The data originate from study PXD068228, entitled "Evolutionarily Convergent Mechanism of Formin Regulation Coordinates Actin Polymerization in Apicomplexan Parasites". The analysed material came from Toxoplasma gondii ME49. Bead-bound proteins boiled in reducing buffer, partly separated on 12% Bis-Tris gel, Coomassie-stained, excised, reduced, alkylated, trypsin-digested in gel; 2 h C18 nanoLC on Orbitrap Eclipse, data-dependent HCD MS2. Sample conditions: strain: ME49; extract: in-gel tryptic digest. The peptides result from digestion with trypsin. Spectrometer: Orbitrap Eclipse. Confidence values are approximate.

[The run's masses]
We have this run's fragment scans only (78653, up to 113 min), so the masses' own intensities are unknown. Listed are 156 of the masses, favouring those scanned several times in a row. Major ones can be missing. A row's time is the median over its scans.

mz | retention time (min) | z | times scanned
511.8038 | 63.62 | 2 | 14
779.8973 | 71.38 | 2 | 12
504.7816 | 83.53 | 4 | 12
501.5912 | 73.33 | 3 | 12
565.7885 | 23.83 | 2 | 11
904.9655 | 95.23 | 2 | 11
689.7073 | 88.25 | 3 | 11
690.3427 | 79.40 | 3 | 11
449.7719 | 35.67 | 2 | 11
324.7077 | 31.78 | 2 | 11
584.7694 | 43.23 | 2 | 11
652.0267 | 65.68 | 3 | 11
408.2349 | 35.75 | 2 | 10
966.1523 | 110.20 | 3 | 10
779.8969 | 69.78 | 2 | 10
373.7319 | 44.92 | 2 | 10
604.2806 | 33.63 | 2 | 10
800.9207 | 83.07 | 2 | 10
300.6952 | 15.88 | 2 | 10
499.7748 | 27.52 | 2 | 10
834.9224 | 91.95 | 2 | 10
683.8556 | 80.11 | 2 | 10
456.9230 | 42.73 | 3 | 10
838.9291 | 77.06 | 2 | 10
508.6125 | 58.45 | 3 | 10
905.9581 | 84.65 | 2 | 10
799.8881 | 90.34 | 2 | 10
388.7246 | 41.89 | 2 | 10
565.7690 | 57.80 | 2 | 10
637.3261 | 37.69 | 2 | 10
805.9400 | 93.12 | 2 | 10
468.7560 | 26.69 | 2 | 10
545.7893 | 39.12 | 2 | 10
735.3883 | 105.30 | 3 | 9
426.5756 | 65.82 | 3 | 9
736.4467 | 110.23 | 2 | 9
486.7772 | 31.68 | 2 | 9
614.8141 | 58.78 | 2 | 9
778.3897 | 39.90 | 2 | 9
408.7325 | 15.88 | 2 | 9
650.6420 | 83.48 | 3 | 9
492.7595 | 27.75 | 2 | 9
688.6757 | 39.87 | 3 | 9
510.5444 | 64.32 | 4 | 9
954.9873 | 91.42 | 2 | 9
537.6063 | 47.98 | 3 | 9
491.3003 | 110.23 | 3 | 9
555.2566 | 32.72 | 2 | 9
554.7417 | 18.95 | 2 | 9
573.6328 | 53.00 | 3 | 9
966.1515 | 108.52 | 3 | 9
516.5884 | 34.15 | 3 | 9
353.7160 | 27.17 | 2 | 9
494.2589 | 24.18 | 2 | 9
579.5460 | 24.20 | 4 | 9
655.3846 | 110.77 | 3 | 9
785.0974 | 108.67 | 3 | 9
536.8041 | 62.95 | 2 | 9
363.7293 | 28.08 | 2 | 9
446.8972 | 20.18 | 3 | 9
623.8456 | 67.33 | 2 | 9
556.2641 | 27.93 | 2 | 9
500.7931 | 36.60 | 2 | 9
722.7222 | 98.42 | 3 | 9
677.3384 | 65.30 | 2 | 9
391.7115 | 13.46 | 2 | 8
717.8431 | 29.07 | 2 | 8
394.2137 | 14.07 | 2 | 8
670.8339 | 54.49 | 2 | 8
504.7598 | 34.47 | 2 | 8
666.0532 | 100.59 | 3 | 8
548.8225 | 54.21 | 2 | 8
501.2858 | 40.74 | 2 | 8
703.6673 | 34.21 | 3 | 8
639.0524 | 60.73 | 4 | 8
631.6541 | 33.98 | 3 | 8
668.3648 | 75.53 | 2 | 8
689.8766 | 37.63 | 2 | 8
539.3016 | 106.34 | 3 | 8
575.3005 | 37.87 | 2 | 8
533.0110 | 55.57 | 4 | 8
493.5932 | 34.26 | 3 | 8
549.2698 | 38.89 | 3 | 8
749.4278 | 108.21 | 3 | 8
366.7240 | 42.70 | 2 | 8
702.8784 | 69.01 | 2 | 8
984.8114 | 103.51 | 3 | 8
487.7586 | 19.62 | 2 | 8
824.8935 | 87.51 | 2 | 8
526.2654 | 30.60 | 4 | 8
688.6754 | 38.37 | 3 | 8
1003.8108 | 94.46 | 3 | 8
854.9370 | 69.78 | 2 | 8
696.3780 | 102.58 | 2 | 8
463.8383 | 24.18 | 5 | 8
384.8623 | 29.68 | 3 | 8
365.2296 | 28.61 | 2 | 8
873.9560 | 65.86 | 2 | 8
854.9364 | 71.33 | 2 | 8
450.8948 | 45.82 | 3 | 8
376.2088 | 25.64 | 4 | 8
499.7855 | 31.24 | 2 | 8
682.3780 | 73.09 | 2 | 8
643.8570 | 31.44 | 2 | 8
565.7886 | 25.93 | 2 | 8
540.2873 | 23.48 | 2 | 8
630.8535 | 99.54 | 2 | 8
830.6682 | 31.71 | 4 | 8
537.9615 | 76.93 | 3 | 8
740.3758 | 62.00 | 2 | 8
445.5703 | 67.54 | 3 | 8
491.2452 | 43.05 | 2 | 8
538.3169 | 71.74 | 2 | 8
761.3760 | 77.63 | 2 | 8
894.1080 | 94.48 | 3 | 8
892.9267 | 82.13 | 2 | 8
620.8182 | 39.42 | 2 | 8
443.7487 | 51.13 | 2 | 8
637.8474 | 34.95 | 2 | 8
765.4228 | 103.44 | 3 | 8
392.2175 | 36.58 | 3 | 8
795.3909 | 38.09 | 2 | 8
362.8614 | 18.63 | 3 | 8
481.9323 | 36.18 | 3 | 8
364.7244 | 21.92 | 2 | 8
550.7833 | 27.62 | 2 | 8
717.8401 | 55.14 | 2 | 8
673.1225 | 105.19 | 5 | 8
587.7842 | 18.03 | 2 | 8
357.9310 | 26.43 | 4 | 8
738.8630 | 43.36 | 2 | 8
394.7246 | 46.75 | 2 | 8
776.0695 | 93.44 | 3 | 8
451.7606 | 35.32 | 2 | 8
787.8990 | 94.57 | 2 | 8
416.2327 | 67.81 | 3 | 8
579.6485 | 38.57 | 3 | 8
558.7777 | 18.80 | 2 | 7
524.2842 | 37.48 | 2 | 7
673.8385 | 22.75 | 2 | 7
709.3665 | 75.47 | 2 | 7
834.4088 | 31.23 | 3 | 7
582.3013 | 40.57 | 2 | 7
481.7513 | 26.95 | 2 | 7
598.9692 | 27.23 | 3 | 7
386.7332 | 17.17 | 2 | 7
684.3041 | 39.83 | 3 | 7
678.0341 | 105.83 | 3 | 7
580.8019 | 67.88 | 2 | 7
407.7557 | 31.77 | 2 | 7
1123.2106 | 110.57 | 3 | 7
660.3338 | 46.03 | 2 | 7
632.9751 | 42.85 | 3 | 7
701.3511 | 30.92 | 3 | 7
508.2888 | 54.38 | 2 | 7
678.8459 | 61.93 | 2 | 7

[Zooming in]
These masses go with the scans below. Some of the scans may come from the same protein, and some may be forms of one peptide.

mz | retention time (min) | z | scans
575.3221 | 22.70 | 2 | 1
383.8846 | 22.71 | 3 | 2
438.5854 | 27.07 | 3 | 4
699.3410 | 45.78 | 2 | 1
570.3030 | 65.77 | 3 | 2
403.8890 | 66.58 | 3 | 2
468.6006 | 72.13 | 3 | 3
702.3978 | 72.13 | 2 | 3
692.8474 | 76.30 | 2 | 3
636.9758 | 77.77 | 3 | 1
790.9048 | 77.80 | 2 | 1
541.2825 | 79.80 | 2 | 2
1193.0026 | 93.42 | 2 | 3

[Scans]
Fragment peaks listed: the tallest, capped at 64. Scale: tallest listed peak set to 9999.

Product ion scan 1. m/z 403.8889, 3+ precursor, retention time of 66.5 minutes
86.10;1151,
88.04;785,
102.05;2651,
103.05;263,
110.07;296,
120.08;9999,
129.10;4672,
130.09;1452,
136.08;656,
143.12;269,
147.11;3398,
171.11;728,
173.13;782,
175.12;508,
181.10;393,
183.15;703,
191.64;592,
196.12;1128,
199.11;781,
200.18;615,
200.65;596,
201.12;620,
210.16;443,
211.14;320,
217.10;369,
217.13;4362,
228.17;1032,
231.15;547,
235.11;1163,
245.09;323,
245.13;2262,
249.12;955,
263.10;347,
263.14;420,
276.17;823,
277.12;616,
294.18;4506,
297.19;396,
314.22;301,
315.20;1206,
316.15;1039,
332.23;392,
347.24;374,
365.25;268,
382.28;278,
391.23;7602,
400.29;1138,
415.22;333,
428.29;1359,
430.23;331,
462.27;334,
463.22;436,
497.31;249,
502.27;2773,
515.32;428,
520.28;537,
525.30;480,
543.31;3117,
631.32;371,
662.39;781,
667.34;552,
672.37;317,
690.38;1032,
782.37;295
Explained peaks: 147.11 -> y(1) +K | 294.18 -> y(2) +F | 391.23 -> y(3) +P | 196.12 -> y(3)^2 | 520.28 -> y(4) +E | 667.34 -> y(5) +F | 782.37 -> y(6) +D | 228.17 -> b(2) +KV | 315.20 -> b(3) +S | 428.29 -> b(4) +I | 543.31 -> b(5) +D | 690.38 -> b(6) +F | 129.10 -> y(1)-H2O | 130.09 -> y(1)-NH3 | 276.17 -> y(2)-H2O | 502.27 -> y(4)-H2O | 210.16 -> b(2)-H2O | 211.14 -> b(2)-NH3 | 297.19 -> b(3)-H2O | 525.30 -> b(5)-H2O | 672.37 -> b(6)-H2O | 200.18 -> a(2) | 400.29 -> a(4) | 515.32 -> a(5) | 662.39 -> a(6) | 173.13 -> int SI-CO | 201.12 -> int SI | 217.13 -> int PF-CO | 235.11 -> int DF-CO | 245.13 -> int PF | 249.12 -> int FE-CO | 263.10 -> int DF | 277.12 -> int FE | 316.15 -> int SID | 415.22 -> int VSID | 463.22 -> int SIDF | 86.10 -> L/I immonium | 88.04 -> D immonium | 102.05 -> E immonium | 120.08 -> F immonium
Sequences that fit:
  KVSIDFEPFK, high, 99%

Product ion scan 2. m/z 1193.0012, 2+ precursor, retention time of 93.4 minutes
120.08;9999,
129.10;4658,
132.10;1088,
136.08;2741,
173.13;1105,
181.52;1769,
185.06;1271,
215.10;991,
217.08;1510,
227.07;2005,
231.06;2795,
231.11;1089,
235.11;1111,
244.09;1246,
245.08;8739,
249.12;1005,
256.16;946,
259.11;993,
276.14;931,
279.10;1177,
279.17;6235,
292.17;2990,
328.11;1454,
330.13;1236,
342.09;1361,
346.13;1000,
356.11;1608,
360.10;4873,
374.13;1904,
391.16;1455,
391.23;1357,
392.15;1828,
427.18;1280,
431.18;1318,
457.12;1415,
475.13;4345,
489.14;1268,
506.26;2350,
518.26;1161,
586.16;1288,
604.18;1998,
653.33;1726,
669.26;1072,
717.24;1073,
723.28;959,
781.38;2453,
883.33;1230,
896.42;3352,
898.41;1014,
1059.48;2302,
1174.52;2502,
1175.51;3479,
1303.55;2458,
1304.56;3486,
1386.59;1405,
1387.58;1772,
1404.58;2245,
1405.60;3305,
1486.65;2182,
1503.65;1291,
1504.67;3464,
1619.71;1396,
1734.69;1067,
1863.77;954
Explained peaks: 132.10 -> y(1) +I | 279.17 -> y(2) +F | 292.17 -> b(2) +YK | 391.23 -> b(3) +V | 506.26 -> b(4) +D | 653.33 -> b(5) +F | 781.38 -> b(6) +Q | 896.42 -> b(7) +D | 1059.48 -> b(8) +Y | 1174.52 -> b(9) +D | 1303.55 -> b(10) +E | 1404.58 -> b(11) +T | 1503.65 -> b(12) +V | 1386.59 -> b(11)-H2O | 1387.58 -> b(11)-NH3 | 1486.65 -> b(12)-NH3 | 330.13 -> int VDD | 342.09 -> int DDE-H2O | 360.10 -> int DDE | 391.16 -> int DFQ | 431.18 -> int TVDD | 475.13 -> int DDED | 489.14 -> int DEDE | 120.08 -> F immonium | 136.08 -> Y immonium | 1175.51 -> b(9)+i | 1304.56 -> b(10)+i
Sequences that fit:
  YKVDFQDYDETVDDEDEFI, high, 99%

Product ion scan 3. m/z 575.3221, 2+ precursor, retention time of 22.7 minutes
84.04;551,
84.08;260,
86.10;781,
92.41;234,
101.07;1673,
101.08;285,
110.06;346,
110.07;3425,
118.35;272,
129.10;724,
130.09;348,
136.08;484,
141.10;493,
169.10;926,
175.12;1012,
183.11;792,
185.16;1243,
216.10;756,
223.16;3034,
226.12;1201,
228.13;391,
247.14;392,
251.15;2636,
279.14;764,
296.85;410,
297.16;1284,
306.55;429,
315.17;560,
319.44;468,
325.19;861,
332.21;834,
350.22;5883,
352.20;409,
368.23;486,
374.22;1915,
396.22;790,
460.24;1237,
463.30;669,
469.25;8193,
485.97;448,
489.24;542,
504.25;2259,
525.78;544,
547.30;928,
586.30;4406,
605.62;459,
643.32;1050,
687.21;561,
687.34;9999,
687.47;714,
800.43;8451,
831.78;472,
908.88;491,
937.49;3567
Explained peaks: 175.12 -> y(1) +R | 374.22 -> y(3) +QA | 489.24 -> y(4) +D | 586.30 -> y(5) +P | 687.34 -> y(6) +T | 800.43 -> y(7) +I | 937.49 -> y(8) +H | 469.25 -> y(8)^2 | 525.78 -> y(9)^2 +I | 350.22 -> b(3) +VIH | 463.30 -> b(4) +I | 460.24 -> y(8)-H2O^2 | 332.21 -> b(3)-H2O | 185.16 -> a(2) | 223.16 -> int IH-CO | 251.15 -> int IH | 352.20 -> int HIT | 84.04 -> Q-NH3 immonium | 86.10 -> L/I immonium | 101.07 -> Q immonium | 110.07 -> H immonium
Sequences that fit:
  VIHITPDQAR, high, 99%

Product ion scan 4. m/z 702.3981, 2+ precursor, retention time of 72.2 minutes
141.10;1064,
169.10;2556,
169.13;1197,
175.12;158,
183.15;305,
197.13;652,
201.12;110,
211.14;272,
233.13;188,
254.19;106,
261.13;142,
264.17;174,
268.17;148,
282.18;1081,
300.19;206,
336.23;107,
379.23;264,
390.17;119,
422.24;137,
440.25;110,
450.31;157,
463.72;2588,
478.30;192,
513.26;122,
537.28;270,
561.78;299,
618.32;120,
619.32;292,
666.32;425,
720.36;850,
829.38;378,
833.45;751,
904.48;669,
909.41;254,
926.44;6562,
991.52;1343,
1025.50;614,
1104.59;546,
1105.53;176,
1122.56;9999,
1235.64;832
Explained peaks: 175.12 -> y(1) +R | 619.32 -> y(5) | 720.36 -> y(6) +T | 833.45 -> y(7) +I | 904.48 -> y(8) +A | 991.52 -> y(9) +S | 1104.59 -> y(10) +L | 201.12 -> b(2) +LS | 300.19 -> b(3) +V | 282.18 -> b(3)-H2O
Sequences that fit:
  LSVLSAITSTQQR, high, 99%
Probably co-isolated: APIPVPYEQFSR [z=2] - 169.10 -> b(2) | 379.23 -> b(4) | 478.30 -> b(5) | 537.28 -> y(4) | 666.32 -> y(5) | 829.38 -> y(6) | 926.44 -> y(7) | 1025.50 -> y(8) | 1122.56 -> y(9) | 1235.64 -> y(10)

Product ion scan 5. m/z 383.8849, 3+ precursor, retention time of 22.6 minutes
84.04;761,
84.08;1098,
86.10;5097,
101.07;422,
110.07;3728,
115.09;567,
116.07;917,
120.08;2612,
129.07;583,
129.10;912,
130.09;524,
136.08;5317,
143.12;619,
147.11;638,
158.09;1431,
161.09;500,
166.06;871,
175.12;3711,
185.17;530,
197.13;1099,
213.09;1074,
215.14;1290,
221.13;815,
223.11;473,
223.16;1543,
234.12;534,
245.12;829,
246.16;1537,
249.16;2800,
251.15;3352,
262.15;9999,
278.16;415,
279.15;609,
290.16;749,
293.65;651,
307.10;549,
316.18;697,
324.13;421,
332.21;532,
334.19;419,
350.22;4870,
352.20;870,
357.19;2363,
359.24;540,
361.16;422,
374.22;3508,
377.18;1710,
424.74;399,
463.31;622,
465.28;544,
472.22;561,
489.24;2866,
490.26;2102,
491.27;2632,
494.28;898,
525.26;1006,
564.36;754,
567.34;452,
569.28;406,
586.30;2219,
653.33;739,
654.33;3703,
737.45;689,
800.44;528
Same neutral mass as scan 3, in a different charge state and at about the same time. Shared peaks include that scan's b(3), b(4), y(1), y(3), y(4), y(5) and y(7).
Explained peaks: 175.12 -> y(1) +R | 246.16 -> y(2) +A | 374.22 -> y(3) +Q | 489.24 -> y(4) +D | 245.12 -> y(4)^2 | 586.30 -> y(5) +P | 293.65 -> y(5)^2 | 800.44 -> y(7) +IT | 350.22 -> b(3) +VIH | 463.31 -> b(4) +I | 564.36 -> b(5) +T | 158.09 -> y(1)-NH3 | 357.19 -> y(3)-NH3 | 472.22 -> y(4)-NH3 | 569.28 -> y(5)-NH3 | 332.21 -> b(3)-H2O | 185.17 -> a(2) | 334.19 -> int HIT-H2O | 352.20 -> int HIT | 465.28 -> int IHIT | 84.04 -> Q-NH3 immonium | 86.10 -> L/I immonium | 101.07 -> Q immonium | 110.07 -> H immonium
Sequences that fit:
  VIHITPDQAR, high, 99%

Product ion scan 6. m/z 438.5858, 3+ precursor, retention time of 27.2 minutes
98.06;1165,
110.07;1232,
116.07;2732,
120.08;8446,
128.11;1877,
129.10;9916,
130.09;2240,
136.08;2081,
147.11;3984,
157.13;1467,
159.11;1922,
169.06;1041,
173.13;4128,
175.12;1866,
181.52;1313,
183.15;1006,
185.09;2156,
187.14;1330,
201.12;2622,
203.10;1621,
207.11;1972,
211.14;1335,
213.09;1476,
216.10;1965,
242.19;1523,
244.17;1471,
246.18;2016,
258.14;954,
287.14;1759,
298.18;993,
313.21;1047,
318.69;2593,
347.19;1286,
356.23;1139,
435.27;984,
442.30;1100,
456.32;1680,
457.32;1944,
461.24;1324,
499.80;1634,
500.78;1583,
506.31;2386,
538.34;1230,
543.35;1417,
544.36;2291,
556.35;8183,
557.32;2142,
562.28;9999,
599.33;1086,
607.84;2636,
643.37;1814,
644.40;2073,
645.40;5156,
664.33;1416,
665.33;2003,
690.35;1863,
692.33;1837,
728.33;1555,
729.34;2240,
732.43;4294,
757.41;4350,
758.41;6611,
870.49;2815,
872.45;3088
Explained peaks: 147.11 -> y(1) +K | 347.19 -> y(3) +AE | 461.24 -> y(4) +N | 562.28 -> y(5) +T | 758.41 -> y(7) +PV | 872.45 -> y(8) +N | 500.78 -> y(9)^2 +K | 557.32 -> y(10)^2 +L | 607.84 -> y(11)^2 +T | 201.12 -> b(2) +VT | 442.30 -> b(4) +LK | 556.35 -> b(5) +N | 129.10 -> y(1)-H2O | 130.09 -> y(1)-NH3 | 258.14 -> y(2)-H2O | 599.33 -> y(11)-NH3^2 | 538.34 -> b(5)-H2O | 318.69 -> b(6)-NH3^2 | 173.13 -> a(2) | 287.14 -> int TNA | 298.18 -> int PVT | 356.23 -> int LKN
Sequences that fit:
  VTLKNPVTNAEK, high, 99%
Probably co-isolated: VTDKINHALFR [z=3] - 175.12 -> y(1) | 435.27 -> y(3) | 506.31 -> y(4) | 643.37 -> y(5) | 757.41 -> y(6) | 870.49 -> y(7)

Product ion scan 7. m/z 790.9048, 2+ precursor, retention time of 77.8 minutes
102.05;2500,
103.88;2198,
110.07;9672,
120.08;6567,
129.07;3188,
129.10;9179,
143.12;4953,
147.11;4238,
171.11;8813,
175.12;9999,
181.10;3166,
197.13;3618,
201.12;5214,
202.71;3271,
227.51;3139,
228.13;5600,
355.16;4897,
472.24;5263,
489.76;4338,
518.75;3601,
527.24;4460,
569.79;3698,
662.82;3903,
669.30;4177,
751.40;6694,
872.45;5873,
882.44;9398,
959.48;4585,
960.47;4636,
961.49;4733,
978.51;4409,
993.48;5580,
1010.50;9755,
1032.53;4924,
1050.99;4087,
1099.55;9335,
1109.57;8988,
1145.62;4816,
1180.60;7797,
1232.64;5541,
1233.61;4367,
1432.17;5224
Explained peaks: 147.11 -> y(1) +K | 751.40 -> y(6) | 882.44 -> y(7) +M | 1010.50 -> y(8) +Q | 1109.57 -> y(9) +V | 1180.60 -> y(10) +A | 171.11 -> b(2) +VA | 472.24 -> b(5) +ETA | 129.10 -> y(1)-H2O | 993.48 -> y(8)-NH3 | 959.48 -> b(9)-H2O | 143.12 -> a(2) | 102.05 -> E immonium | 120.08 -> F immonium
Sequences that fit:
  VAETAVQMFITQDK, high, 99%

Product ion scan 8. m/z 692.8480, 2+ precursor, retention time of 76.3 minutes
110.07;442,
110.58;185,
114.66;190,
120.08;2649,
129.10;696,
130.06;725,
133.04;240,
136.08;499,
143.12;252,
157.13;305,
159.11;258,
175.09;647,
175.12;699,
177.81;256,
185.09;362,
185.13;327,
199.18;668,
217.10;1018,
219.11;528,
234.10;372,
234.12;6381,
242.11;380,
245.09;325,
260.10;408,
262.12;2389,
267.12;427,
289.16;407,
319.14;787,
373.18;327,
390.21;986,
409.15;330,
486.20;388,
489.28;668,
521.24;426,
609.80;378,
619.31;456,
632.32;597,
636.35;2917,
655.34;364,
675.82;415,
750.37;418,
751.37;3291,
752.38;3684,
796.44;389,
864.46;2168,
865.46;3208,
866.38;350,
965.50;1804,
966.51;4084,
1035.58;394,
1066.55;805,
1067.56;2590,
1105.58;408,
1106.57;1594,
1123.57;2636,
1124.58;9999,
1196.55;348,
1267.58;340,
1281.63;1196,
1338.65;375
Explained peaks: 175.12 -> y(1) +R | 289.16 -> y(2) +N | 390.21 -> y(3) +T | 489.28 -> y(4) +V | 636.35 -> y(5) +F | 751.37 -> y(6) +D | 864.46 -> y(7) +L | 965.50 -> y(8) +T | 1066.55 -> y(9) +T | 1123.57 -> y(10) +G | 262.12 -> b(2) +NF | 319.14 -> b(3) +G | 373.18 -> y(3)-NH3 | 619.31 -> y(5)-NH3 | 245.09 -> b(2)-NH3 | 234.12 -> a(2) | 120.08 -> F immonium
Sequences that fit:
  NFGTTLDFVTNR, high, 99%

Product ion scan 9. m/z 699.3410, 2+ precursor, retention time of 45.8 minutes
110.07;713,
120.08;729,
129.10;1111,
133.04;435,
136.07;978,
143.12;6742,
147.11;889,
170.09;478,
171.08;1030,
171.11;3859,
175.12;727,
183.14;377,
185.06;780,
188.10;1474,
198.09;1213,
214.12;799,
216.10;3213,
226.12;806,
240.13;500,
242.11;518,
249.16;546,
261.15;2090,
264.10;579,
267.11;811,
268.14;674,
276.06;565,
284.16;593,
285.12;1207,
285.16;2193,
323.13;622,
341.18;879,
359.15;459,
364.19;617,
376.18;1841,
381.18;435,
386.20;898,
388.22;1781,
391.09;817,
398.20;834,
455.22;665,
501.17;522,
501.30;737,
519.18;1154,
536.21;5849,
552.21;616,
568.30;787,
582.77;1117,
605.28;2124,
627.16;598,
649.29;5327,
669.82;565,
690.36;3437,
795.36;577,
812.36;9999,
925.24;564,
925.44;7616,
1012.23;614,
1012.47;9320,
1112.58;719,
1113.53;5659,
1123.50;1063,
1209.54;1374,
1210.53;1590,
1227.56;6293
Explained peaks: 147.11 -> y(1) +K | 261.15 -> y(2) +N | 376.18 -> y(3) +D | 536.21 -> y(4) +C[+57.0215] | 649.29 -> y(5) +L | 812.36 -> y(6) +Y | 925.44 -> y(7) +L | 1012.47 -> y(8) +S | 1113.53 -> y(9) +T | 1227.56 -> y(10) +N | 171.11 -> b(2) +AV | 285.16 -> b(3) +N | 386.20 -> b(4) +T | 129.10 -> y(1)-H2O | 359.15 -> y(3)-NH3 | 519.18 -> y(4)-NH3 | 1209.54 -> y(10)-H2O | 1210.53 -> y(10)-NH3 | 605.28 -> y(10)-H2O^2 | 455.22 -> b(5)-H2O | 568.30 -> b(6)-H2O | 143.12 -> a(2) | 188.10 -> int NT-CO | 198.09 -> int NT-H2O | 214.12 -> int VN | 216.10 -> int NT | 276.06 -> int C[+57.0215]D | 552.21 -> int YLC[+57.0215]D | 133.04 -> C(cam) immonium | 136.07 -> Y immonium
Sequences that fit:
  AVNTSLYLC[+57.0215]DNK, high, 99%

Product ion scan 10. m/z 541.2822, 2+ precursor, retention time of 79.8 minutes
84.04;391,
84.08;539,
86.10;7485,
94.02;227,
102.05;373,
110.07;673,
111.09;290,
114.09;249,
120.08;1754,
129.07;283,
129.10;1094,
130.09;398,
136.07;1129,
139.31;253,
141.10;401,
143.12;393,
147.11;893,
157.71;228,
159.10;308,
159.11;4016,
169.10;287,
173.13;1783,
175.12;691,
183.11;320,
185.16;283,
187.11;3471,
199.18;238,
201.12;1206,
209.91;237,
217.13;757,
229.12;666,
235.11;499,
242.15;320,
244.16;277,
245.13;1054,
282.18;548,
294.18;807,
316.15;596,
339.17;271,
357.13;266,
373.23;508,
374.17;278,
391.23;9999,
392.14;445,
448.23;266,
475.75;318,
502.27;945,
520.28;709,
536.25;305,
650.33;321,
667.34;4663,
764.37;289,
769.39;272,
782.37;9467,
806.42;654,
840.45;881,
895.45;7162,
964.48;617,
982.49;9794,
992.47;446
Compared with scan 1, this peptide measures about 128.10 Da lighter. Recurring here: scan 1's y(1), y(2), y(3), y(4), y(5) and y(6). Shifted by that mass: scan 1's b(3) to 187.11 (b(2) here).
Explained peaks: 147.11 -> y(1) +K | 294.18 -> y(2) +F | 391.23 -> y(3) +P | 520.28 -> y(4) +E | 667.34 -> y(5) +F | 782.37 -> y(6) +D | 895.45 -> y(7) +I | 448.23 -> y(7)^2 | 982.49 -> y(8) +S | 187.11 -> b(2) +VS | 129.10 -> y(1)-H2O | 130.09 -> y(1)-NH3 | 373.23 -> y(3)-H2O | 502.27 -> y(4)-H2O | 764.37 -> y(6)-H2O | 964.48 -> y(8)-H2O | 169.10 -> b(2)-H2O | 282.18 -> b(3)-H2O | 159.11 -> a(2) | 173.13 -> int SI-CO | 183.11 -> int SI-H2O | 201.12 -> int SI | 217.13 -> int PF-CO | 229.12 -> int ID | 245.13 -> int PF | 316.15 -> int SID | 374.17 -> int FEP | 392.14 -> int DFE | 84.04 -> E-H2O immonium | 84.08 -> K-NH3 immonium | 86.10 -> L/I immonium | 102.05 -> E immonium | 120.08 -> F immonium
Sequences that fit:
  VSIDFEPFK, high, 99%

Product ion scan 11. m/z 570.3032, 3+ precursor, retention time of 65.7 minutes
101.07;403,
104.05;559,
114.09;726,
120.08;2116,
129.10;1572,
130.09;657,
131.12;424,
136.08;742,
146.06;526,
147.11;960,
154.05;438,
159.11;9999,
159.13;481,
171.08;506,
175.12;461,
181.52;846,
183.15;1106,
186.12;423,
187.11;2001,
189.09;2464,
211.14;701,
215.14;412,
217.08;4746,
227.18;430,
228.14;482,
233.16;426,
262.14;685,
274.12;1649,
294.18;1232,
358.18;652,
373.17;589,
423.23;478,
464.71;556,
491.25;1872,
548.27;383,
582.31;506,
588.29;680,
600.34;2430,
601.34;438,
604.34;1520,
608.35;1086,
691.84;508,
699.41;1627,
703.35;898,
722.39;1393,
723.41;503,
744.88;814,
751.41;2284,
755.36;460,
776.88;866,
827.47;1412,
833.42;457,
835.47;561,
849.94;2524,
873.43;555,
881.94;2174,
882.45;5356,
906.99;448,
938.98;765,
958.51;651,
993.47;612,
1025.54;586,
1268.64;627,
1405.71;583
Compared with scan 7, this peptide measures about 128.09 Da heavier. Shared peaks include scan 7's y(1), y(6) and y(7). Moved by the same mass: scan 7's b(5) to 600.34 (b(6) here).
Explained peaks: 147.11 -> y(1) +K | 262.14 -> y(2) +D | 491.25 -> y(4) +TQ | 604.34 -> y(5) +I | 751.41 -> y(6) +F | 882.45 -> y(7) +M | 600.34 -> b(6) | 699.41 -> b(7) +V | 827.47 -> b(8) +Q | 958.51 -> b(9) +M | 129.10 -> y(1)-H2O | 130.09 -> y(1)-NH3 | 373.17 -> y(3)-NH3 | 993.47 -> y(8)-NH3 | 211.14 -> b(2)-NH3 | 101.07 -> Q immonium | 104.05 -> M immonium | 120.08 -> F immonium
Sequences that fit:
  KVAETAVQMFITQDK, high, 99%

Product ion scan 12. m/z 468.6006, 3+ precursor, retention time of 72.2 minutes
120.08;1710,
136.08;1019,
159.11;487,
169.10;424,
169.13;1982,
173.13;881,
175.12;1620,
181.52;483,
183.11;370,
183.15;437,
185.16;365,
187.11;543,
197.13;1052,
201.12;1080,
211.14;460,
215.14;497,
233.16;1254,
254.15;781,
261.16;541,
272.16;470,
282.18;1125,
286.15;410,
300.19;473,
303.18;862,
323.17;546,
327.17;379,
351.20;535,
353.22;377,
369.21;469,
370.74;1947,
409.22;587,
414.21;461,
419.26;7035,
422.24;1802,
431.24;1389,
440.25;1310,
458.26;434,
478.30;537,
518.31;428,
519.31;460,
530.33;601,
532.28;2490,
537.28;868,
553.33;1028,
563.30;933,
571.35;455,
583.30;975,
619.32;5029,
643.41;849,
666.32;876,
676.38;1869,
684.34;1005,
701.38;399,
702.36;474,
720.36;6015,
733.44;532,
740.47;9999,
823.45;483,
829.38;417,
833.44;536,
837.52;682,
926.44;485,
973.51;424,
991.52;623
The same neutral mass as scan 4, in a different charge state and at about the same time. The peaks in common include scan 4's b(2), b(3), y(1), y(5), y(6), y(7) and y(9).
Explained peaks: 175.12 -> y(1) +R | 303.18 -> y(2) +Q | 431.24 -> y(3) +Q | 532.28 -> y(4) +T | 619.32 -> y(5) +S | 720.36 -> y(6) +T | 833.44 -> y(7) +I | 991.52 -> y(9) +SA | 201.12 -> b(2) +LS | 300.19 -> b(3) +V | 571.35 -> b(6) +LSA | 286.15 -> y(2)-NH3 | 414.21 -> y(3)-NH3 | 702.36 -> y(6)-H2O | 973.51 -> y(9)-H2O | 183.11 -> b(2)-H2O | 282.18 -> b(3)-H2O | 553.33 -> b(6)-H2O | 173.13 -> a(2) | 254.15 -> int LSA-H2O | 272.16 -> int LSA
Sequences that fit:
  LSVLSAITSTQQR, high, 99%
Probably co-isolated: APIPVPYEQFSR [z=3] - 169.10 -> b(2) | 409.22 -> y(3) | 478.30 -> b(5) | 537.28 -> y(4) | 666.32 -> y(5) | 829.38 -> y(6) | 926.44 -> y(7)

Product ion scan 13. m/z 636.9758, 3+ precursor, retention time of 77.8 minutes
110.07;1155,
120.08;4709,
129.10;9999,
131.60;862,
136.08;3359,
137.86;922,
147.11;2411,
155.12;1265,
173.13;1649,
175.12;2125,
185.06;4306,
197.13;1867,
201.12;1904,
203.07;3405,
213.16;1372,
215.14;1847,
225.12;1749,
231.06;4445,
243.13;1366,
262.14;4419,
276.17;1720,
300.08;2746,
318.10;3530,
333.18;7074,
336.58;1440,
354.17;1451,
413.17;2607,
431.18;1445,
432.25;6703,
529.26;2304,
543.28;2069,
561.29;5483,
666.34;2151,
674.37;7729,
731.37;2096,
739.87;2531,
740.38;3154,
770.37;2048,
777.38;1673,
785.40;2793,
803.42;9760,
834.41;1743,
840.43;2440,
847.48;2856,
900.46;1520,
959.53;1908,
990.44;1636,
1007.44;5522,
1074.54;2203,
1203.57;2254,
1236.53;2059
Explained peaks: 147.11 -> y(1) +K | 262.14 -> y(2) +D | 333.18 -> y(3) +A | 432.25 -> y(4) +V | 561.29 -> y(5) +E | 674.37 -> y(6) +L | 803.42 -> y(7) +E | 1074.54 -> y(10) +DGV | 1203.57 -> y(11) +E | 666.34 -> y(12)^2 +K | 739.87 -> y(13)^2 +F | 231.06 -> b(2) +DD | 318.10 -> b(3) +S | 431.18 -> b(4) +L | 1007.44 -> b(9) | 129.10 -> y(1)-H2O | 543.28 -> y(5)-H2O | 785.40 -> y(7)-H2O | 529.26 -> y(10)-NH3^2 | 300.08 -> b(3)-H2O | 413.17 -> b(4)-H2O | 203.07 -> a(2) | 173.13 -> int SL-CO | 201.12 -> int SL | 215.14 -> int EL-CO | 225.12 -> int EL-H2O | 243.13 -> int EL | 276.17 -> int FK | 120.08 -> F immonium | 740.38 -> y(13)^2+i
Sequences that fit:
  DDSLFKEDGVELEVADK, high, 99%

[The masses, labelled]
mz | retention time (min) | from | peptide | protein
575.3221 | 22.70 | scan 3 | VIHITPDQAR | Eukaryotic peptide chain release factor subunit 1 (A0A125YSN1)
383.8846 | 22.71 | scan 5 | VIHITPDQAR | Eukaryotic peptide chain release factor subunit 1 (A0A125YSN1)
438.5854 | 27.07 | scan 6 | VTLKNPVTNAEK | Eukaryotic peptide chain release factor subunit 1 (A0A125YSN1)
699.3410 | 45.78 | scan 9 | AVNTSLYLC[+57.0215]DNK | Eukaryotic peptide chain release factor subunit 1 (A0A125YSN1)
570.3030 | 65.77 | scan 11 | KVAETAVQMFITQDK | Eukaryotic peptide chain release factor subunit 1 (A0A125YSN1)
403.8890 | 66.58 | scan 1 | KVSIDFEPFK | Eukaryotic peptide chain release factor subunit 1 (A0A125YSN1)
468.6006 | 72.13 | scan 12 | LSVLSAITSTQQR | Eukaryotic peptide chain release factor subunit 1 (A0A125YSN1)
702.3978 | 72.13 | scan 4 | LSVLSAITSTQQR | Eukaryotic peptide chain release factor subunit 1 (A0A125YSN1)
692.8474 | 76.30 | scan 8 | NFGTTLDFVTNR | Eukaryotic peptide chain release factor subunit 1 (A0A125YSN1)
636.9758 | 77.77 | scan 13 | DDSLFKEDGVELEVADK | Eukaryotic peptide chain release factor subunit 1 (A0A125YSN1)
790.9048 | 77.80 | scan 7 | VAETAVQMFITQDK | Eukaryotic peptide chain release factor subunit 1 (A0A125YSN1)
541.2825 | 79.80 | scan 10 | VSIDFEPFK | Eukaryotic peptide chain release factor subunit 1 (A0A125YSN1)
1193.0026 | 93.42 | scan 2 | YKVDFQDYDETVDDEDEFI | Eukaryotic peptide chain release factor subunit 1 (A0A125YSN1)

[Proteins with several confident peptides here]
- Scans 1, 2, 3, 4, 5, 6, 7, 8, 9, 10, 11, 12 and 13: 11 peptides of Eukaryotic peptide chain release factor subunit 1 (TGME49_304710, A0A125YSN1). These scans cover residues 452-464, 492-513, 587-601, 714-752, 765-776 and 796-814 of its 814 residues.